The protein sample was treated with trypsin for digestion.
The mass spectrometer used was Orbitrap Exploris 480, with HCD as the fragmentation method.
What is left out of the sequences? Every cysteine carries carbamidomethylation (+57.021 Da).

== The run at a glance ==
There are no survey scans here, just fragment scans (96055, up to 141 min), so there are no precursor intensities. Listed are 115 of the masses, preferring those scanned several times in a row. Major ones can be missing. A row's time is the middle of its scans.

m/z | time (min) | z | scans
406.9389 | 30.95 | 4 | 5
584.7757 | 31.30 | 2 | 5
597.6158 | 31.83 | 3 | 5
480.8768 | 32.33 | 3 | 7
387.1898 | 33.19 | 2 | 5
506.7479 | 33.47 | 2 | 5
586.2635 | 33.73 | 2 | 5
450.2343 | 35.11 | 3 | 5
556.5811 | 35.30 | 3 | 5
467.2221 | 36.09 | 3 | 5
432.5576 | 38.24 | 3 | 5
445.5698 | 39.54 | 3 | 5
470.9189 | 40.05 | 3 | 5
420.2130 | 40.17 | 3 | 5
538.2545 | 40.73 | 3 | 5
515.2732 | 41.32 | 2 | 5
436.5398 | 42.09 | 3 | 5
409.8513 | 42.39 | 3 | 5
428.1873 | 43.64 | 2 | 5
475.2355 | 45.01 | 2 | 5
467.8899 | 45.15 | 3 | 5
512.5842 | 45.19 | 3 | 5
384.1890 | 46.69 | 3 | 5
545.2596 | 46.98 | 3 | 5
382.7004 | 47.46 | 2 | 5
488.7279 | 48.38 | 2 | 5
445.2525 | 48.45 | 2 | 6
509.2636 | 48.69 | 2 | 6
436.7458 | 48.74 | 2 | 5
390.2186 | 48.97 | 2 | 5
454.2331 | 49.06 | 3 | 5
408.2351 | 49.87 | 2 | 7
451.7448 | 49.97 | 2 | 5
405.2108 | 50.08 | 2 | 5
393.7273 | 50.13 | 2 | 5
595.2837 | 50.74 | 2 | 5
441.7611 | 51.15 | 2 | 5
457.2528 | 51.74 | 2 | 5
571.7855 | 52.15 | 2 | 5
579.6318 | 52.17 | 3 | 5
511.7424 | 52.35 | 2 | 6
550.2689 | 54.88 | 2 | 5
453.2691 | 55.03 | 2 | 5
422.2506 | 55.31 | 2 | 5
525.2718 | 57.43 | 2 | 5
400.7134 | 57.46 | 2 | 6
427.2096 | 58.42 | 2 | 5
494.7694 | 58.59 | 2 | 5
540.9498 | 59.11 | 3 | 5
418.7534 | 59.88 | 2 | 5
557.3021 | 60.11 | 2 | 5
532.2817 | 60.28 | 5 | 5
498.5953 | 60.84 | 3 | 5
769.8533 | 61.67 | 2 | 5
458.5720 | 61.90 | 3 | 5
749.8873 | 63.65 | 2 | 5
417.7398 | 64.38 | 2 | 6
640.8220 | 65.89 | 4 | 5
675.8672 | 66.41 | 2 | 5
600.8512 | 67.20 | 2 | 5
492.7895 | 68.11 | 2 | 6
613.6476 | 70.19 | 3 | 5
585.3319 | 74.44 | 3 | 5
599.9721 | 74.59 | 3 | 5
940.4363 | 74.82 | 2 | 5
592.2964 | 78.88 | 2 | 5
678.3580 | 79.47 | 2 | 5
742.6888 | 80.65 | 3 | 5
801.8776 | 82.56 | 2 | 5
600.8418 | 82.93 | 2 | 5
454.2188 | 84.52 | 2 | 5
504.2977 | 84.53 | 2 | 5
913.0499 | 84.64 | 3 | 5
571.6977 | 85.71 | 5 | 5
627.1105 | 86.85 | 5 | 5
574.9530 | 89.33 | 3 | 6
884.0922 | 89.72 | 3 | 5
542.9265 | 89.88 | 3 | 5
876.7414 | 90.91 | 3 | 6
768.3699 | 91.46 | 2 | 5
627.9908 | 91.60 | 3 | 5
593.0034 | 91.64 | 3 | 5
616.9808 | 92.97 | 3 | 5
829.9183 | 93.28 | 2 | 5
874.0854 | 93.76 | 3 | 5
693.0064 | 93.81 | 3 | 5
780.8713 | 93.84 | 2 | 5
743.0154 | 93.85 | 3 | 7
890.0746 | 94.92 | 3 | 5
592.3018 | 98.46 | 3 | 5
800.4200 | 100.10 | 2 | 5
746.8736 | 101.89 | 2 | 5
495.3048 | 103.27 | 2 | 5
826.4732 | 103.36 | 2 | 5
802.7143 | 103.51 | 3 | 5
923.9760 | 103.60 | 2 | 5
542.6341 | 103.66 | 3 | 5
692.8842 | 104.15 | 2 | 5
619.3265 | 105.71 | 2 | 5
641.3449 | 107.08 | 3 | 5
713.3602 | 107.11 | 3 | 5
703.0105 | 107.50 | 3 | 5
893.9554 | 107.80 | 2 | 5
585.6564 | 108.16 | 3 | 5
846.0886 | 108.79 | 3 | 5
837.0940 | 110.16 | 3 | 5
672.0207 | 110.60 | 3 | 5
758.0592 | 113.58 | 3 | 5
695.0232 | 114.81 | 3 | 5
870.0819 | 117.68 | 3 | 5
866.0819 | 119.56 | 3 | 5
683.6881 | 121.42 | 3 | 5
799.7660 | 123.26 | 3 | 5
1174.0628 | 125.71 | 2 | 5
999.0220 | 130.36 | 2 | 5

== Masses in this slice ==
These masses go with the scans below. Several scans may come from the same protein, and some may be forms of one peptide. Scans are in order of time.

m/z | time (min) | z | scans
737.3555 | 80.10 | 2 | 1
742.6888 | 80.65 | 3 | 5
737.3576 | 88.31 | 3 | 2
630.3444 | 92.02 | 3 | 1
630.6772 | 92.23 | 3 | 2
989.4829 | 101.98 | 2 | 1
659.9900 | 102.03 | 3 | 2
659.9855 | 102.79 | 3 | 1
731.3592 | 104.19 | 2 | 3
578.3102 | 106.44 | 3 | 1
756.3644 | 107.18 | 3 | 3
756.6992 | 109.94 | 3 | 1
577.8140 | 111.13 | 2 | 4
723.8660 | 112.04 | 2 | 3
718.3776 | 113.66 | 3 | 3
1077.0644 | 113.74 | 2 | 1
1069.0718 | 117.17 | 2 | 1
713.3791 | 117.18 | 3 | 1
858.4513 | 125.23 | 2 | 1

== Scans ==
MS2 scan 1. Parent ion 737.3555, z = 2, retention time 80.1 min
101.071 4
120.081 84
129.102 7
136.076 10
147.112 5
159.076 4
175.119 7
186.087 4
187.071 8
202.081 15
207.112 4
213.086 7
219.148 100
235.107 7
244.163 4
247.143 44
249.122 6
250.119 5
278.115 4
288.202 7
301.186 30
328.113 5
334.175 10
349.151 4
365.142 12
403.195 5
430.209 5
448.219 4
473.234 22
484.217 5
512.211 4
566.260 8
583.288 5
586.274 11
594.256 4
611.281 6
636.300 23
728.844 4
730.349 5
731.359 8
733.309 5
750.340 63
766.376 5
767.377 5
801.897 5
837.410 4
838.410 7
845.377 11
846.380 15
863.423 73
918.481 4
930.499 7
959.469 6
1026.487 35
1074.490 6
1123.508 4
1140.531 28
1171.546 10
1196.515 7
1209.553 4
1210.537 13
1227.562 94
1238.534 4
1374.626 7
Assignment: VFSNYLNYGDGPK 99%
Annotated peaks:
y1 147.112
y2 244.163
y3 301.186
y5 473.234
y6 636.300
y7 750.340
y8 863.423
y9 1026.487
y10 1140.531
y11 1227.562
y12 1374.626
b2 247.143
b3 334.175
b4 448.219
b5 611.281
b7 838.410
y1-H2O 129.102
y7-NH3 733.309
y10-NH3 1123.508
y11-H2O 1209.553
y11-NH3 1210.537
b4-H2O 430.209
b5-NH3 594.256
a2 219.148
a5 583.288
p-NH3^2+ 728.844
int SN 202.081
int FS-CO 207.112
int FS 235.107
int NY-CO 250.119
int NY 278.115
int FSN 349.151
int SNY 365.142
int FSNY 512.211
Imm-F 120.081
Imm-Y 136.076

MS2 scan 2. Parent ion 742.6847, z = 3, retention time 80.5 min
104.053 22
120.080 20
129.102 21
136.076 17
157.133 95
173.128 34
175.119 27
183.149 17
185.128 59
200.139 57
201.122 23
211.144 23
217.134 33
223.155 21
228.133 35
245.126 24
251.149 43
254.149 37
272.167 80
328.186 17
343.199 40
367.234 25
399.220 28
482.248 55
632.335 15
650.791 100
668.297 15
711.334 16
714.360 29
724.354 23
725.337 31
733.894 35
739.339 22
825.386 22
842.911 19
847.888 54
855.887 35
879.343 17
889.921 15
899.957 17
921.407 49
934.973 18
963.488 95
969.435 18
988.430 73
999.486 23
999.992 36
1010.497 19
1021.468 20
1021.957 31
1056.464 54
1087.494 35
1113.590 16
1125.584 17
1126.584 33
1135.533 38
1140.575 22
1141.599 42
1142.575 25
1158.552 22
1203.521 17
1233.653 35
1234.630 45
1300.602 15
Assignment: AISLM(+15.99)GGGTGMVGDPSFKEEAR 45%; AISLMGGGTGM(+15.99)VGDPSFKEEAR 40%
Annotated peaks, assuming the first:
y1 175.119
y5 632.335
y8 963.488
y8^2+ 482.248
y10 1135.533
y17^2+ 847.888
y18^2+ 921.407
y20^2+ 1021.468
b2 185.128
y19-NH3^2+ 969.435
b3-H2O 254.149
b4-H2O 367.234
a2 157.133
Imm-M 104.053
Imm-F 120.080
Likely interfering peptide: VDLAVYNAYNDTK [z=2] - b3 328.186, b4 399.220, y6 711.334, y8 988.430

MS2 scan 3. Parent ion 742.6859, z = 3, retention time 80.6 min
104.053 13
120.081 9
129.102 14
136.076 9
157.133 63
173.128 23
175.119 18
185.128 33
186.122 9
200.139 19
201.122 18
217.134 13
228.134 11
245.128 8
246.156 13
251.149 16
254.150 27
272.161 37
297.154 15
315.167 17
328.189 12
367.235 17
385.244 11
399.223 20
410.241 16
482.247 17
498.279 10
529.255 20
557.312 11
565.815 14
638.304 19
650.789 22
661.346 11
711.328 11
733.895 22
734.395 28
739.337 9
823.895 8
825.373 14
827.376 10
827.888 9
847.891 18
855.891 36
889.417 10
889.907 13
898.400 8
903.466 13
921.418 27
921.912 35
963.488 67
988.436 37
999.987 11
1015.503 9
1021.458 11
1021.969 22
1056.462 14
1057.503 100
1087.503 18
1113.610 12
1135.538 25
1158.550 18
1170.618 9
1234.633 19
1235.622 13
Assignment: AISLMGGGTGM(+15.99)VGDPSFKEEAR 90%
Annotated peaks:
y1 175.119
y2 246.156
y8 963.488
y8^2+ 482.247
y10 1135.538
y16^2+ 827.376
y17^2+ 855.891
y18^2+ 921.418
b2 185.128
b3 272.161
b4 385.244
y13-NH3^2+ 711.328
y17-CH4SO^2+ 823.895
y18-CH4SO^2+ 889.417
b3-H2O 254.150
b4-H2O 367.235
b5-H2O 498.279
a2 157.133
Imm-M 104.053
Imm-F 120.081
y18^2+ iso1 921.912
Likely interfering peptide: VDLAVYNAYNDTK [z=2] - b3 328.189, b4 399.223, y7 825.373, y8 988.436, y9 1087.503

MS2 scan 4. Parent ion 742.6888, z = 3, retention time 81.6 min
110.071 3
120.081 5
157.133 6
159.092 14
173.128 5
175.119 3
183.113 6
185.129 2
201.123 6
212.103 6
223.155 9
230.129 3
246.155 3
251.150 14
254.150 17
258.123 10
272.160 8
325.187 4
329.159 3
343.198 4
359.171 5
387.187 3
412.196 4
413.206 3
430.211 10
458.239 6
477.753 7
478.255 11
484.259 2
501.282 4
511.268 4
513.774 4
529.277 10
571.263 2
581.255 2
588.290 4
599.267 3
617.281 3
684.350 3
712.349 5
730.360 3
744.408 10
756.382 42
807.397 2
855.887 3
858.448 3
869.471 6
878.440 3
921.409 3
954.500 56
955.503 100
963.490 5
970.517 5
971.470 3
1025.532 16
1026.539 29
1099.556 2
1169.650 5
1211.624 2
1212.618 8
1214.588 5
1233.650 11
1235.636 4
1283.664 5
The same precursor as scan 3. Shared peaks include scan 3's b2, b3, y1, y2, y8, y17^2+ and y18^2+.
Assignment: AISLMGGGTGM(+15.99)VGDPSFKEEAR 85%; AISLM(+15.99)GGGTGMVGDPSFKEEAR 5%
Annotated peaks, assuming the first:
y1 175.119
y2 246.155
y8 963.490
y17^2+ 855.887
y18^2+ 921.409
b2 185.129
b3 272.160
b3-H2O 254.150
a2 157.133
Imm-F 120.081
Likely interfering peptide: VTAWAPNPSEAIAR [z=2] - b2 201.123, b4 458.239, b5 529.277, y9 954.500, y10 1025.532, y11 1211.624

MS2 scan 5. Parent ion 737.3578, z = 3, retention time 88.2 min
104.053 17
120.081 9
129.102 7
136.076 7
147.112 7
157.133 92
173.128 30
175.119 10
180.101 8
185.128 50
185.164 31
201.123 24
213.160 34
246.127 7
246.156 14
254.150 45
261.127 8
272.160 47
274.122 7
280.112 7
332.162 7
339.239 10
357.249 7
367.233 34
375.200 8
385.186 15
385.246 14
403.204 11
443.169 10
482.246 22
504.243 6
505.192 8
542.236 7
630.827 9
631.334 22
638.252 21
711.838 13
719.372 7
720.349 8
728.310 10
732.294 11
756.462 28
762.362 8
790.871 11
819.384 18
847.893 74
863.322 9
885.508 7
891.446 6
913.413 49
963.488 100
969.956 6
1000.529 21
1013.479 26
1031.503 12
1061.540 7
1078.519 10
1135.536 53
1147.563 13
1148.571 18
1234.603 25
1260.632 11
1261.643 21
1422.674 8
Against scan 3, the neutral mass is about 15.98 Da lighter. Shared peaks include that scan's b2, b3, b4, y1, y2, y8, y8^2+ and y10. Moved by the same mass, divided by the ion's charge: scan 3's y16^2+ to 819.384, y17^2+ to 847.893, y18^2+ to 913.413.
Assignment: AISLMGGGTGMVGDPSFKEEAR 99%
Annotated peaks:
y1 175.119
y2 246.156
y3 375.200
y4 504.243
y8 963.488
y8^2+ 482.246
y9 1078.519
y10 1135.536
y11 1234.603
y13 1422.674
y13^2+ 711.838
y14^2+ 762.362
y15^2+ 790.871
y16^2+ 819.384
y17^2+ 847.893
y18^2+ 913.413
y19^2+ 969.956
y20^2+ 1013.479
b2 185.128
b3 272.160
b4 385.246
b3-H2O 254.150
b4-H2O 367.233
a2 157.133
a4 357.249
int IS-CO 173.128
int IS 201.123
int SLM 332.162
Imm-M 104.053
Imm-F 120.081
Likely interfering peptide: VIIM(+15.99)DEPTAALGVK [z=2] - y1 147.112, b2 213.160, y8 756.462, y9 885.508, y10 1000.529, y11 1147.563

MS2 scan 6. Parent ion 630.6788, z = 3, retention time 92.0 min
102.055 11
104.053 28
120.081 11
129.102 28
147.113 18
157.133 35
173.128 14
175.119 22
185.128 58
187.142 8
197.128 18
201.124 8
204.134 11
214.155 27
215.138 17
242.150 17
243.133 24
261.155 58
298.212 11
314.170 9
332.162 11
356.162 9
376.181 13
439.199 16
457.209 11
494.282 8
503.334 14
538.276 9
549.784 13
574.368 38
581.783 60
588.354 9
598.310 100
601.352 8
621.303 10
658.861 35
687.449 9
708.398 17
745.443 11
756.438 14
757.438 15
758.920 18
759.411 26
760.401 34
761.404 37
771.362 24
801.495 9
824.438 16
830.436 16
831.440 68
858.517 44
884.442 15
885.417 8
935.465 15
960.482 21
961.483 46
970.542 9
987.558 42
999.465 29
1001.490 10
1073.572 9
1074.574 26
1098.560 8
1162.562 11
Assignment: QLMTVDTIEGNIASIKR selected as M+1 99%
Annotated peaks:
y1 175.119
y4 503.334
y5 574.368
y6 687.449
y7 801.495
y8 858.517
y9 987.558
y9^2+ 494.282
y11^2+ 601.352
y12^2+ 658.861
y13^2+ 708.398
y14^2+ 758.920
y15^2+ 824.438
b2 242.150
y9-NH3 970.542
b3-NH3 356.162
b4-NH3 457.209
b7-H2O 771.362
a2 214.155
int MTV 332.162
Imm-E 102.055
Imm-M 104.053

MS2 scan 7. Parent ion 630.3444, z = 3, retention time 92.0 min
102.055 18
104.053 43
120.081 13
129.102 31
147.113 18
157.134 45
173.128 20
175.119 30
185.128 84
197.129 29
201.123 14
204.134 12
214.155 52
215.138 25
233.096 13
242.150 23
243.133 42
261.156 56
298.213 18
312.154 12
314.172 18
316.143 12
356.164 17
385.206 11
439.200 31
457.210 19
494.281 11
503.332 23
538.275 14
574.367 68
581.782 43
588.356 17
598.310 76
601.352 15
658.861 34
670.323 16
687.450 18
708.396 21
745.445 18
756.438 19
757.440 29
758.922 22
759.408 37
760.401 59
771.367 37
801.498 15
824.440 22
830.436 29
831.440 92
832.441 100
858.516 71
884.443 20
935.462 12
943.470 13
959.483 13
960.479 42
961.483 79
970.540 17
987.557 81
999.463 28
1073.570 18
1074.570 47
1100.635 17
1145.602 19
Assignment: QLMTVDTIEGNIASIKR 99%
Annotated peaks:
y1 175.119
y4 503.332
y5 574.367
y6 687.450
y7 801.498
y8 858.516
y9 987.557
y9^2+ 494.281
y10 1100.635
y11^2+ 601.352
y12^2+ 658.861
y13^2+ 708.396
y14^2+ 758.922
y15^2+ 824.440
b2 242.150
y9-NH3 970.540
b3-NH3 356.164
b4-NH3 457.210
b6-H2O 670.323
b7-H2O 771.367
a2 214.155
Imm-E 102.055
Imm-M 104.053

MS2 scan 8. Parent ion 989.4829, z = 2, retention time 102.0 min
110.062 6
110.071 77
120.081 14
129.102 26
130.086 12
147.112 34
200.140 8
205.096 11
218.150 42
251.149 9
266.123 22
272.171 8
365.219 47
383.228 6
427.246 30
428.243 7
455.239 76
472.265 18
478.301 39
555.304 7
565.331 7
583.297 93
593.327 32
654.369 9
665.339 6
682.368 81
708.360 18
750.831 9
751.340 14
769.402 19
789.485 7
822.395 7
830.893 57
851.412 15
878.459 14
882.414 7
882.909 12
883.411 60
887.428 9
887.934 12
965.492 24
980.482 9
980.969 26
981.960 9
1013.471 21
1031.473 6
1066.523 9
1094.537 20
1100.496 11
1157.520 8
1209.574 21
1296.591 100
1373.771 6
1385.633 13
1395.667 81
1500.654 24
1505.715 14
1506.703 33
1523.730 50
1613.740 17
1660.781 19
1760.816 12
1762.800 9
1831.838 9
Assignment: GFIHQVSDESGLDDLFAK 99%
Annotated peaks:
y1 147.112
y2 218.150
y3 365.219
y4 478.301
y5 593.327
y6 708.360
y8 878.459
y9 965.492
y10 1094.537
y11 1209.574
y12 1296.591
y13 1395.667
y14 1523.730
y15 1660.781
y15^2+ 830.893
y16^2+ 887.428
b2 205.096
b4 455.239
b5 583.297
b6 682.368
b7 769.402
b9 1013.471
b10 1100.496
b11 1157.520
b13 1385.633
b14 1500.654
b14^2+ 750.831
b15 1613.740
b16 1760.816
b17 1831.838
y1-H2O 129.102
y1-NH3 130.086
y2-H2O 200.140
y14-H2O 1505.715
y14-NH3 1506.703
b6-NH3 665.339
a4 427.246
a5 555.304
a6 654.369
p-H2O^2+ 980.482
p-NH3^2+ 980.969
int IH 251.149
int HQ 266.123
Imm-H 110.071
Imm-F 120.081
y16^2+ iso1 887.934

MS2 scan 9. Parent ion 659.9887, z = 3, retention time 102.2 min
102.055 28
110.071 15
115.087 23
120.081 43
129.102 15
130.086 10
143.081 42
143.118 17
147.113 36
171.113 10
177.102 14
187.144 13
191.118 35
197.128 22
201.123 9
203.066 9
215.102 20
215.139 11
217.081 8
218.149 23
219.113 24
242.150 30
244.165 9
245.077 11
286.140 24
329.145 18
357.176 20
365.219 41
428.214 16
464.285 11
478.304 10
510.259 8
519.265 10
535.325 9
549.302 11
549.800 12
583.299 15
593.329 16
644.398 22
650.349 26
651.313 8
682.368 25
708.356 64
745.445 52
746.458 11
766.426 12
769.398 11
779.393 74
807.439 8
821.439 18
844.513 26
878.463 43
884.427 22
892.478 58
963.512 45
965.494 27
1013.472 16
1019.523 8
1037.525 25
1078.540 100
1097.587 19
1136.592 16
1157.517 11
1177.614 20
Same neutral mass as scan 8, in a different charge state and at about the same time. Shared peaks include that scan's y1, y2, y3, y4, y5, y6, y8 and y9.
Assignment: GFIHQVSDESGLDDLFAK 99%
Annotated peaks:
y1 147.113
y2 218.149
y3 365.219
y4 478.304
y5 593.329
y6 708.356
y7 821.439
y8 878.463
y9 965.494
b5 583.299
b6 682.368
b7 769.398
b8 884.427
b9 1013.472
b11 1157.517
y1-H2O 129.102
y1-NH3 130.086
y2-NH3 201.123
a2 177.102
int GLD 286.140
Imm-E 102.055
Imm-H 110.071
Imm-F 120.081
Likely interfering peptide: AAVDALEDAVFAK [z=2] - b2 143.081, b3 242.150, b4 357.176, b5 428.214, y4 464.285, y5 535.325, y6 650.349, y7 779.393, y8 892.478, y9 963.512, y10 1078.540, y11 1177.614

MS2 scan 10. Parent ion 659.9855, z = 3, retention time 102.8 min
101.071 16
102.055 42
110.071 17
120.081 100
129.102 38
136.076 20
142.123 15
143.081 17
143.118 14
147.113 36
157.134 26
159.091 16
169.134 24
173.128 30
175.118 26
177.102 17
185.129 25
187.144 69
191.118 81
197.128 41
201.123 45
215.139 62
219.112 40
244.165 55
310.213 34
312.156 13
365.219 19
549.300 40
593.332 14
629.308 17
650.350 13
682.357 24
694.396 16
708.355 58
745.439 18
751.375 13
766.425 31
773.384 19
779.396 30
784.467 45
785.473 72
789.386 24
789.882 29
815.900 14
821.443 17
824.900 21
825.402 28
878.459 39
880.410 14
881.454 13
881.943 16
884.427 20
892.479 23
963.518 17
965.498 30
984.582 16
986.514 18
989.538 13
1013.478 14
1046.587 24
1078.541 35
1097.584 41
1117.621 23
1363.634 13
Same precursor as scan 9. Recurring here: that scan's b9, y1, y3, y5, y6, y7, y8 and y9.
Assignment: GFIHQVSDESGLDDLFAK 90%
Annotated peaks:
y1 147.113
y3 365.219
y5 593.332
y6 708.355
y7 821.443
y8 878.459
y9 965.498
b6 682.357
b8 884.427
b9 1013.478
y1-H2O 129.102
y2-NH3 201.123
a2 177.102
Imm-Q 101.071
Imm-E 102.055
Imm-H 110.071
Imm-F 120.081
Likely interfering peptide: AAVDALEDAVFAK [z=2] - b2 143.081, y6 650.350, y7 779.396, y8 892.479, y9 963.518, y10 1078.541

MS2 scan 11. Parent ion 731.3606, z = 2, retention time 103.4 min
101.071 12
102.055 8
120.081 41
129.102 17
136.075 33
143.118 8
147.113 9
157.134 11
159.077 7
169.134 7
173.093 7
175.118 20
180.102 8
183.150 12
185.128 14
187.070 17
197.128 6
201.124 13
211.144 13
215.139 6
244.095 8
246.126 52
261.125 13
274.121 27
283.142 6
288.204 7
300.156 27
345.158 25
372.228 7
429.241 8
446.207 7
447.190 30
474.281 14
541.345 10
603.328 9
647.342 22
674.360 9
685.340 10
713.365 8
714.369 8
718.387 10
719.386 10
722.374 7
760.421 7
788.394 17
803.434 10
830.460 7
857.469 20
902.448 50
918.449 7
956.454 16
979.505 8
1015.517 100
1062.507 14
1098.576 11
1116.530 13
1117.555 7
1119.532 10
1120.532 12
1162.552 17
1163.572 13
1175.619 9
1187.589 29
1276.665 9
Assignment: DALM(+15.99)INNAEWLR 99%
Annotated peaks:
y1 175.118
y2 288.204
y3 474.281
y4 603.328
y5 674.360
y6 788.394
y7 902.448
y8 1015.517
y9 1162.552
b2 187.070
b3 300.156
b4 447.190
a2 159.077
Imm-E 102.055

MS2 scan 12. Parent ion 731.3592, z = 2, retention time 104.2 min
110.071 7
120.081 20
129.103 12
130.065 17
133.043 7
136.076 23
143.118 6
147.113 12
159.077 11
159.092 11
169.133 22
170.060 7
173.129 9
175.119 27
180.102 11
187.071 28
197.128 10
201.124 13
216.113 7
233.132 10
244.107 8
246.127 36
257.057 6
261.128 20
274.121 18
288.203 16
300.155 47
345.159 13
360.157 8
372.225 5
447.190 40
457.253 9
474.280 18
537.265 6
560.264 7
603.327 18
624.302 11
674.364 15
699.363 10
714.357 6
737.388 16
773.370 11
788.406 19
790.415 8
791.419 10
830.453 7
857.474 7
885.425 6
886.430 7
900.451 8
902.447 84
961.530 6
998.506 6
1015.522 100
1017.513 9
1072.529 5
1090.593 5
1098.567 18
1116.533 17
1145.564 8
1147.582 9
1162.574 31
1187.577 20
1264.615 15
Same precursor as scan 11. Recurring here: scan 11's y2, y3, y4, y5, y6, y7, y8 and y9.
Assignment: DALM(+15.99)INNAEWLR 99%
Annotated peaks:
y1 175.119
y2 288.203
y3 474.280
y4 603.327
y5 674.364
y6 788.406
y7 902.447
y8 1015.522
y9 1162.574
b2 187.071
b3 300.155
b4 447.190
b5 560.264
y3-NH3 457.253
y7-NH3 885.425
y8-NH3 998.506
y9-CH4SO 1098.567
a2 159.077
p-CH4SO^2+ 699.363
int LM(+15.99)-CO 233.132
int LM(+15.99) 261.128
Imm-W 159.092

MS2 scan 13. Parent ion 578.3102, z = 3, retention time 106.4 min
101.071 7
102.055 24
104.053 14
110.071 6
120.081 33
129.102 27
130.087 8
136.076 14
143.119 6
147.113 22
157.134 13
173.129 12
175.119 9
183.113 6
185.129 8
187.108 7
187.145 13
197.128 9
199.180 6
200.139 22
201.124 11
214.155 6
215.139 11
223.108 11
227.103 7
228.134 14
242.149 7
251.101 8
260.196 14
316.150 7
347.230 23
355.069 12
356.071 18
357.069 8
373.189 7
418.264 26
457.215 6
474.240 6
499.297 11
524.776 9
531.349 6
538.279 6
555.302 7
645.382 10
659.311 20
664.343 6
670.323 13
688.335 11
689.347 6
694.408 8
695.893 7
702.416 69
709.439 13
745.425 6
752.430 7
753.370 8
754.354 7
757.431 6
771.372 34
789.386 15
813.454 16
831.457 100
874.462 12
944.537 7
Compared with scan 7, the neutral mass is about 156.10 Da lighter. Shared peaks include scan 7's b2. Shifted by that mass: that scan's y4 to 347.230 (y3 here), y5 to 418.264 (y4 here), y6 to 531.349 (y5 here), y7 to 645.382 (y6 here), y8 to 702.416 (y7 here).
Assignment: QLMTVDTIEGNIASIK 99%
Annotated peaks:
y1 147.113
y2 260.196
y3 347.230
y4 418.264
y5 531.349
y6 645.382
y7 702.416
y8 831.457
y9 944.537
b2 242.149
b3 373.189
b4 474.240
b6 688.335
b7 789.386
y1-H2O 129.102
y1-NH3 130.087
y4-NH3^2+ 201.124
y8-H2O 813.454
b4-NH3 457.215
b5-H2O 555.302
b6-H2O 670.323
b7-H2O 771.372
a1 101.071
a2 214.155
int IA-CO 157.134
int IA 185.129
int TI-CO 187.145
int TI-H2O 197.128
int NI-CO 200.139
int TI 215.139
int NI 228.134
int TVD 316.150
Imm-E 102.055
Imm-M 104.053

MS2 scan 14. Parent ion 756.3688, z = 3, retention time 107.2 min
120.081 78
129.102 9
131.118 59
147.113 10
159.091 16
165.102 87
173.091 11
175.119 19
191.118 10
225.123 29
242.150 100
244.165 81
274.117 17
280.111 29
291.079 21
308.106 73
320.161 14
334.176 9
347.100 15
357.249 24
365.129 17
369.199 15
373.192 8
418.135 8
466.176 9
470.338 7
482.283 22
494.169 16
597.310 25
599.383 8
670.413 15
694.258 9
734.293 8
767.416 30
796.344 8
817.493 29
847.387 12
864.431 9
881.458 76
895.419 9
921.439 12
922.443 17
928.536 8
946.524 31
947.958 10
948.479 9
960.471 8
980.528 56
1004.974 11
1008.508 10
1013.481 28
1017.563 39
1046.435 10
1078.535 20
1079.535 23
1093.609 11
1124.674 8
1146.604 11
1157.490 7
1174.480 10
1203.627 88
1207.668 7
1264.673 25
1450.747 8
Assignment: LQMGGSDQWGNIVNGIDLGHR 99%
Annotated peaks:
y1 175.119
y3 369.199
y4 482.283
y5 597.310
y7 767.416
y8 881.458
y9 980.528
y10 1093.609
y12 1264.673
y13 1450.747
y18^2+ 947.958
y19^2+ 1013.481
b2 242.150
b3 373.192
y8-NH3 864.431
y19-NH3^2+ 1004.974
b2-NH3 225.123
Imm-W 159.091

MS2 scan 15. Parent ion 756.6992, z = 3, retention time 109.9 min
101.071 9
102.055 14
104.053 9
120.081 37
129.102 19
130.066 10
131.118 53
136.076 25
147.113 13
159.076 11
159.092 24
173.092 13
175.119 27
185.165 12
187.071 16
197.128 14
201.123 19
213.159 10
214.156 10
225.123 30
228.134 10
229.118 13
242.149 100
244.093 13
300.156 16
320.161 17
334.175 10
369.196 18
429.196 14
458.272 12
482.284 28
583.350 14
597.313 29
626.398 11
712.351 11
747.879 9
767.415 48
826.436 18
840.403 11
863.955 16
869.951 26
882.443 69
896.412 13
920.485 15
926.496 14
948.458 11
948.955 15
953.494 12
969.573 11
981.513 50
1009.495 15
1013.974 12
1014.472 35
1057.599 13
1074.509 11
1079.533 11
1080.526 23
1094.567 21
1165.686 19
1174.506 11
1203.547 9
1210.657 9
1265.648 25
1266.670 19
Compared with scan 14, this peptide measures about 0.99 Da heavier. Shared peaks include that scan's b2, y1, y3, y4, y5 and y7. Shifted by that mass, divided by the ion's charge: scan 14's y8 to 882.443, y9 to 981.513, y12 to 1265.648, y18^2+ to 948.458, y19^2+ to 1013.974.
Assignment: LQMGGSDQWGNIVN(+0.98)GIDLGHR 99%
Annotated peaks:
y1 175.119
y3 369.196
y4 482.284
y5 597.313
y7 767.415
y8 882.443
y9 981.513
y12 1265.648
y18^2+ 948.458
y19^2+ 1013.974
b2 242.149
b11 1174.506
b2-NH3 225.123
a2 214.156
Imm-Q 101.071
Imm-M 104.053
Imm-W 159.092
y18^2+ iso1 948.955

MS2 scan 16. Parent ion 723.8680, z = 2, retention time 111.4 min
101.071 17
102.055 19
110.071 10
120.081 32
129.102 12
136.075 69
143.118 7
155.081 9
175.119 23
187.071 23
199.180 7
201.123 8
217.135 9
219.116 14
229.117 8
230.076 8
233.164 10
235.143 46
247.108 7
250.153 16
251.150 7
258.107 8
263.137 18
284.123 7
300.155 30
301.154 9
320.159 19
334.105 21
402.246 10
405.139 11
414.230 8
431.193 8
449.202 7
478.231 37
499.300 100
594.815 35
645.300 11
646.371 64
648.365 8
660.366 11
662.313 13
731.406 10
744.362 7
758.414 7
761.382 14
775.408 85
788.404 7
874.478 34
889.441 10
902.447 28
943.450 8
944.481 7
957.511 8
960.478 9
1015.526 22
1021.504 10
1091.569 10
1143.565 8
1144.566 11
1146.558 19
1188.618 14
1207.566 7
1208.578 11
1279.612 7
Assignment: DALMINNAEWLR selected as M+1 90%
Annotated peaks:
y1 175.119
y6 788.404
y7 902.447
y8 1015.526
y9 1146.558
b2 187.071
b3 300.155
b4 431.193
Imm-E 102.055

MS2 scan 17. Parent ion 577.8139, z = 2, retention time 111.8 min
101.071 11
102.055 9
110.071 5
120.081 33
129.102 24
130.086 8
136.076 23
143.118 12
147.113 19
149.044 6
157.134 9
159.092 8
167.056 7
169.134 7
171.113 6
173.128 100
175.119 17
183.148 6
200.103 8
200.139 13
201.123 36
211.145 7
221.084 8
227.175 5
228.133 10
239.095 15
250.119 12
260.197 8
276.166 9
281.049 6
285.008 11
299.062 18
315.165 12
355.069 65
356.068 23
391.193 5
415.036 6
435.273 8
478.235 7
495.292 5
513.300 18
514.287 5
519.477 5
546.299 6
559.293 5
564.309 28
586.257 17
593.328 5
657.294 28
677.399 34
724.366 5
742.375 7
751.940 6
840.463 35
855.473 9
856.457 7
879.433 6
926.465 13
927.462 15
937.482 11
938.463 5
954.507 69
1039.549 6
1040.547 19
Assignment: SLNYLEFLR 99%
Annotated peaks:
y1 175.119
y3 435.273
y4 564.309
y5 677.399
y6 840.463
y7 954.507
b2 201.123
b3 315.165
b4 478.235
y4-H2O 546.299
y7-NH3 937.482
a2 173.128
int LN-CO 200.139
int LN 228.133
Imm-E 102.055
Imm-F 120.081
Imm-Y 136.076

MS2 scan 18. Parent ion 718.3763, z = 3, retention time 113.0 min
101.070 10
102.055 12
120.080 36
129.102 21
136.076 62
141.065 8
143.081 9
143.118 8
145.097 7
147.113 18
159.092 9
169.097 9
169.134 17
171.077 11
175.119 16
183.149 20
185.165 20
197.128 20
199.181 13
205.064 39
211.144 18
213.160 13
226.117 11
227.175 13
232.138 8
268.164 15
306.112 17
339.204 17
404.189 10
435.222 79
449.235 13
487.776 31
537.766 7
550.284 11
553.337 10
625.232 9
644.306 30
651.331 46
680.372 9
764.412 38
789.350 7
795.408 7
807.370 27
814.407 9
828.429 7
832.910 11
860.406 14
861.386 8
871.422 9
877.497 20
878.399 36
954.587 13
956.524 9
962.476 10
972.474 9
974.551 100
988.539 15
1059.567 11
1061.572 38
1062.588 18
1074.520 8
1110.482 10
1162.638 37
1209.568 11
Assignment: M(+15.99)GTPQLYALTSPLLTTSSGAK 99%
Annotated peaks:
y1 147.113
y5 449.235
y6 550.284
y7 651.331
y8 764.412
y9 877.497
y10 974.551
y10^2+ 487.776
y11 1061.572
y12 1162.638
b2 205.064
b3 306.112
b6 644.306
b7 807.370
b8 878.399
y1-H2O 129.102
b2-CH4SO 141.065
b8-CH4SO 814.407
b8-H2O 860.406
b8-NH3 861.386
b10-H2O 1074.520
int PL-CO 183.149
int LL-CO 199.181
int PL 211.144
int PQ 226.117
int LL 227.175
int PQL 339.204
Imm-Q 101.070
Imm-Y 136.076

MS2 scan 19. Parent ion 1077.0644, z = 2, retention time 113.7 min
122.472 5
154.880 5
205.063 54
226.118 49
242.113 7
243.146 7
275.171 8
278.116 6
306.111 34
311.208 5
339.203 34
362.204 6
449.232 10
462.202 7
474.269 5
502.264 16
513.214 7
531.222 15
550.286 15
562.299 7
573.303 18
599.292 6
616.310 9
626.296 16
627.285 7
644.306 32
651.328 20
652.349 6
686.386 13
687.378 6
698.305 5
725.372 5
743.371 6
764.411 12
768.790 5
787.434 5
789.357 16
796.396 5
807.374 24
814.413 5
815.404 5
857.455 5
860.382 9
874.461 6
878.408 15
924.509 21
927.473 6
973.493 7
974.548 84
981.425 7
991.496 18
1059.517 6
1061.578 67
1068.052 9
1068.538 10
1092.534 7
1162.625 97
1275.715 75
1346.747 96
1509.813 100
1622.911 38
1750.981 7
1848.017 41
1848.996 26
Same neutral mass as scan 18, in a different charge state. Shared peaks include that scan's b8, y5, y6, y7, y8, y10, y11 and y12.
Assignment: M(+15.99)GTPQLYALTSPLLTTSSGAK 99%
Annotated peaks:
y3 275.171
y4 362.204
y5 449.232
y6 550.286
y7 651.328
y8 764.411
y10 974.548
y11 1061.578
y12 1162.625
y13 1275.715
y14 1346.747
y15 1509.813
y16 1622.911
y17 1750.981
y18 1848.017
y18^2+ 924.509
b2 205.063
b3 306.111
b5 531.222
b6 644.306
b7 807.374
b8 878.408
b9 991.496
b10 1092.534
y12-NH3^2+ 573.303
b3-CH4SO 242.113
b5-H2O 513.214
b6-H2O 626.296
b6-NH3 627.285
b7-CH4SO 743.371
b7-H2O 789.357
b8-CH4SO 814.413
b8-H2O 860.382
b9-H2O 973.493
a3 278.116
a6 616.310
p-H2O^2+ 1068.052
p-NH3^2+ 1068.538
int PQ 226.118
int PQL 339.203
int PQLY 502.264
int PQLYAL 686.386

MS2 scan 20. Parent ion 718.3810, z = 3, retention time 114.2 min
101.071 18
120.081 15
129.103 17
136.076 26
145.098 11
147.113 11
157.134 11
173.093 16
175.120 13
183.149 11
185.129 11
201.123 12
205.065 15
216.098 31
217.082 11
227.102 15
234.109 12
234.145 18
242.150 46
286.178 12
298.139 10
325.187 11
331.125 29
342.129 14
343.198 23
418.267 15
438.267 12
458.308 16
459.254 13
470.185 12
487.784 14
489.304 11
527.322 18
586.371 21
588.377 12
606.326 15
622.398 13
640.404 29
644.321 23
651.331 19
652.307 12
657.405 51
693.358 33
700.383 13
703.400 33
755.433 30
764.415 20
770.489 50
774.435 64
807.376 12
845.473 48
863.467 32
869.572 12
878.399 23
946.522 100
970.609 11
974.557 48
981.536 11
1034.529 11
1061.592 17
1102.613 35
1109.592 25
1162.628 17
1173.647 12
Same neutral mass as scan 19, in a different charge state. The peaks in common include that scan's b2, b7, b8, y7, y8, y10, y11 and y12.
Assignment: M(+15.99)GTPQLYALTSPLLTTSSGAK 90%
Annotated peaks:
y1 147.113
y7 651.331
y8 764.415
y10 974.557
y10^2+ 487.784
y11 1061.592
y12 1162.628
b2 205.065
b7 807.376
b8 878.399
y1-H2O 129.103
y2-NH3 201.123
y4-NH3^2+ 173.093
Imm-Q 101.071
Imm-Y 136.076
Likely interfering peptide: IQTIAIDPEAGVTAADVAAISK [z=3] - y2 234.145, b2 242.150, b3 343.198, y4 418.267, y5 489.304, b5 527.322, b6 640.404, y7 703.400, b7 755.433, y8 774.435, y9 845.473, y10 946.522, y12 1102.613, b11 1109.592, y13 1173.647

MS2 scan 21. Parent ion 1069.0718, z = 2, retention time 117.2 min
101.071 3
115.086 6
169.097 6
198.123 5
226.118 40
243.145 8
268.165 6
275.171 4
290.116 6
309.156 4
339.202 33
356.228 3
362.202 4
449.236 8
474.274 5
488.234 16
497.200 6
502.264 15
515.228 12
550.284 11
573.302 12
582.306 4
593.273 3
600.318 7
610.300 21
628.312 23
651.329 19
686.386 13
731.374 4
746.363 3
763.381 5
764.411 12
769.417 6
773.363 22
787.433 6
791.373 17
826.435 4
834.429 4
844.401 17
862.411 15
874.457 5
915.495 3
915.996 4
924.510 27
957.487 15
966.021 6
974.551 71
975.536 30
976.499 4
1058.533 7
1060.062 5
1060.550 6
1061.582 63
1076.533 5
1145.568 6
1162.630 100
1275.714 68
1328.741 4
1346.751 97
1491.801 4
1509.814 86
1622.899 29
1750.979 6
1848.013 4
Against scan 18, the neutral mass is about 15.98 Da lighter. Recurring here: that scan's y5, y6, y7, y8, y10, y11 and y12. Moved by the same mass: that scan's b8 to 862.411.
Assignment: MGTPQLYALTSPLLTTSSGAK 90%
Annotated peaks:
y3 275.171
y4 362.202
y5 449.236
y6 550.284
y7 651.329
y8 764.411
y10 974.551
y11 1061.582
y12 1162.630
y13 1275.714
y14 1346.751
y15 1509.814
y16 1622.899
y18 1848.013
y18^2+ 924.510
b3 290.116
b5 515.228
b6 628.312
b7 791.373
b8 862.411
y12-NH3^2+ 573.302
y14-H2O 1328.741
y15-H2O 1491.801
y18-H2O^2+ 915.495
y18-NH3^2+ 915.996
y19-H2O^2+ 966.021
b6-H2O 610.300
b7-H2O 773.363
b8-H2O 844.401
b9-H2O 957.487
b10-H2O 1058.533
b11-H2O 1145.568
a6 600.318
a7 763.381
p-H2O^2+ 1060.062
p-NH3^2+ 1060.550
int PQ-CO 198.123
int PQ 226.118
int PQL 339.202
int PQLY 502.264
int PQLYAL 686.386
Imm-Q 101.071

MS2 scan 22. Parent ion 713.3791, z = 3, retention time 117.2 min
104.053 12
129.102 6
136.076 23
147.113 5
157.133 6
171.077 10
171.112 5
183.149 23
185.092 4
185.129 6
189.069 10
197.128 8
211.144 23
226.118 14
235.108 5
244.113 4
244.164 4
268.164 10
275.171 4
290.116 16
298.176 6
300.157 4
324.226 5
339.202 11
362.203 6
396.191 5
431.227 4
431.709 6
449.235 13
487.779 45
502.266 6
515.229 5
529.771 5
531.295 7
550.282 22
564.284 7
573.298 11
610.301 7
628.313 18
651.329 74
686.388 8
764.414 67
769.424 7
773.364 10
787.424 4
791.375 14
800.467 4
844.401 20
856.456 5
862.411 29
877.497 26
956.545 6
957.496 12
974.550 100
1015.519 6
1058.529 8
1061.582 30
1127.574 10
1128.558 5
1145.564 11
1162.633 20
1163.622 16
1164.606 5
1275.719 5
Assignment: MGTPQLYALTSPLLTTSSGAK selected as M+1 99%
Annotated peaks:
y1 147.113
y3 275.171
y4 362.203
y5 449.235
y6 550.282
y7 651.329
y8 764.414
y9 877.497
y10 974.550
y10^2+ 487.779
y11 1061.582
y11^2+ 531.295
y12 1162.633
y13 1275.719
b2 189.069
b3 290.116
b5 515.229
b6 628.313
b7 791.375
b8 862.411
y1-H2O 129.102
y5-H2O 431.227
y10-H2O 956.545
b6-H2O 610.301
b7-H2O 773.364
b8-H2O 844.401
b10-H2O 1058.529
b11-H2O 1145.564
int AL-CO 157.133
int PL-CO 183.149
int SP 185.092
int AL 185.129
int PL 211.144
int PQ 226.118
int YA 235.108
int SPL 298.176
int PLL 324.226
int PQL 339.202
int PQLY 502.266
int PQLYA 573.298
int PQLYAL 686.388
Imm-M 104.053
Imm-Y 136.076

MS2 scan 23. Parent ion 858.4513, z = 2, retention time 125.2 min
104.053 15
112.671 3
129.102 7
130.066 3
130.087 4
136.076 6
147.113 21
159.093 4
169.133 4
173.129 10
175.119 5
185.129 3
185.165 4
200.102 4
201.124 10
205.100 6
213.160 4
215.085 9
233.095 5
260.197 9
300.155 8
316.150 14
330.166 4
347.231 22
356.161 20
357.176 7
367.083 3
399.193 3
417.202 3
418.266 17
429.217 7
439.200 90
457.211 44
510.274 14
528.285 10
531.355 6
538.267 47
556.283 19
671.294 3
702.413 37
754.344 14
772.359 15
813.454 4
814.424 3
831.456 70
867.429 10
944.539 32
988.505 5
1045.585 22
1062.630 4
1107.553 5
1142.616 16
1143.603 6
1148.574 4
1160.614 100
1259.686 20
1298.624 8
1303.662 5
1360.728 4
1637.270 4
Against scan 13, this peptide measures about 17.02 Da lighter. Recurring here: scan 13's y1, y2, y3, y4, y5, y7, y8 and y9. Shifted by that mass: that scan's b3 to 356.161, b4 to 457.211, b7 to 772.359.
Assignment: (-17.03)-QLMTVDTIEGNIASIK 99%
Annotated peaks:
y1 147.113
y2 260.197
y3 347.231
y4 418.266
y5 531.355
y7 702.413
y8 831.456
y9 944.539
y10 1045.585
y11 1160.614
y12 1259.686
y13 1360.728
b3 356.161
b4 457.211
b5 556.283
b7 772.359
b12 1298.624
y1-H2O 129.102
y1-NH3 130.087
y8-H2O 813.454
y8-NH3 814.424
y11-H2O 1142.616
b4-H2O 439.200
b5-H2O 538.267
b7-H2O 754.344
b8-H2O 867.429
a4 429.217
a5 528.285
int TV-CO 173.129
int IA 185.129
int TV 201.124
int MT-CO 205.100
int MT-H2O 215.085
int MT 233.095
int IEG 300.155
int TVD 316.150
int DTI 330.166
Imm-M 104.053

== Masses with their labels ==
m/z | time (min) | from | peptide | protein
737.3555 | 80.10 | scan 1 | VFSNYLNYGDGPK | tyrS
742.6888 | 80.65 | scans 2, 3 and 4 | AISLMGGGTGM(+15.99)VGDPSFKEEAR | tyrS
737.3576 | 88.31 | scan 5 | AISLMGGGTGMVGDPSFKEEAR | tyrS
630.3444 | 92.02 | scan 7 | QLMTVDTIEGNIASIKR | tyrS
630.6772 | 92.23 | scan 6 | QLMTVDTIEGNIASIKR selected as M+1 | tyrS
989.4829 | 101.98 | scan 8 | GFIHQVSDESGLDDLFAK | tyrS
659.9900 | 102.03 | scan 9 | GFIHQVSDESGLDDLFAK | tyrS
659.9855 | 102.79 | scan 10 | GFIHQVSDESGLDDLFAK | tyrS
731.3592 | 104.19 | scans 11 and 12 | DALM(+15.99)INNAEWLR | tyrS
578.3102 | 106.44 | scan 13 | QLMTVDTIEGNIASIK | tyrS
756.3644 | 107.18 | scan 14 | LQMGGSDQWGNIVNGIDLGHR | tyrS
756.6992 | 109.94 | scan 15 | LQMGGSDQWGNIVN(+0.98)GIDLGHR | tyrS
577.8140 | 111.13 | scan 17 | SLNYLEFLR | tyrS
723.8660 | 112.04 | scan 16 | DALMINNAEWLR selected as M+1 | tyrS
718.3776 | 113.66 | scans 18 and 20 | M(+15.99)GTPQLYALTSPLLTTSSGAK | tyrS
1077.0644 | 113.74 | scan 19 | M(+15.99)GTPQLYALTSPLLTTSSGAK | tyrS
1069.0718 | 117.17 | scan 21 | MGTPQLYALTSPLLTTSSGAK | tyrS
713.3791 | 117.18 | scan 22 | MGTPQLYALTSPLLTTSSGAK selected as M+1 | tyrS
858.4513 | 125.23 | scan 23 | (-17.03)-QLMTVDTIEGNIASIK | tyrS

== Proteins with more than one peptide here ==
- Scans 1, 2, 3, 4, 5, 6, 7, 8, 9, 10, 11, 12, 13, 14, 15, 16, 17, 18, 19, 20, 21, 22 and 23: 9 peptides of Tyrosine--tRNA ligase (tyrS, Q1MG47, Rhizobium johnstonii). These scans cover residues 16-33, 70-142 and 195-236 of its 418 residues.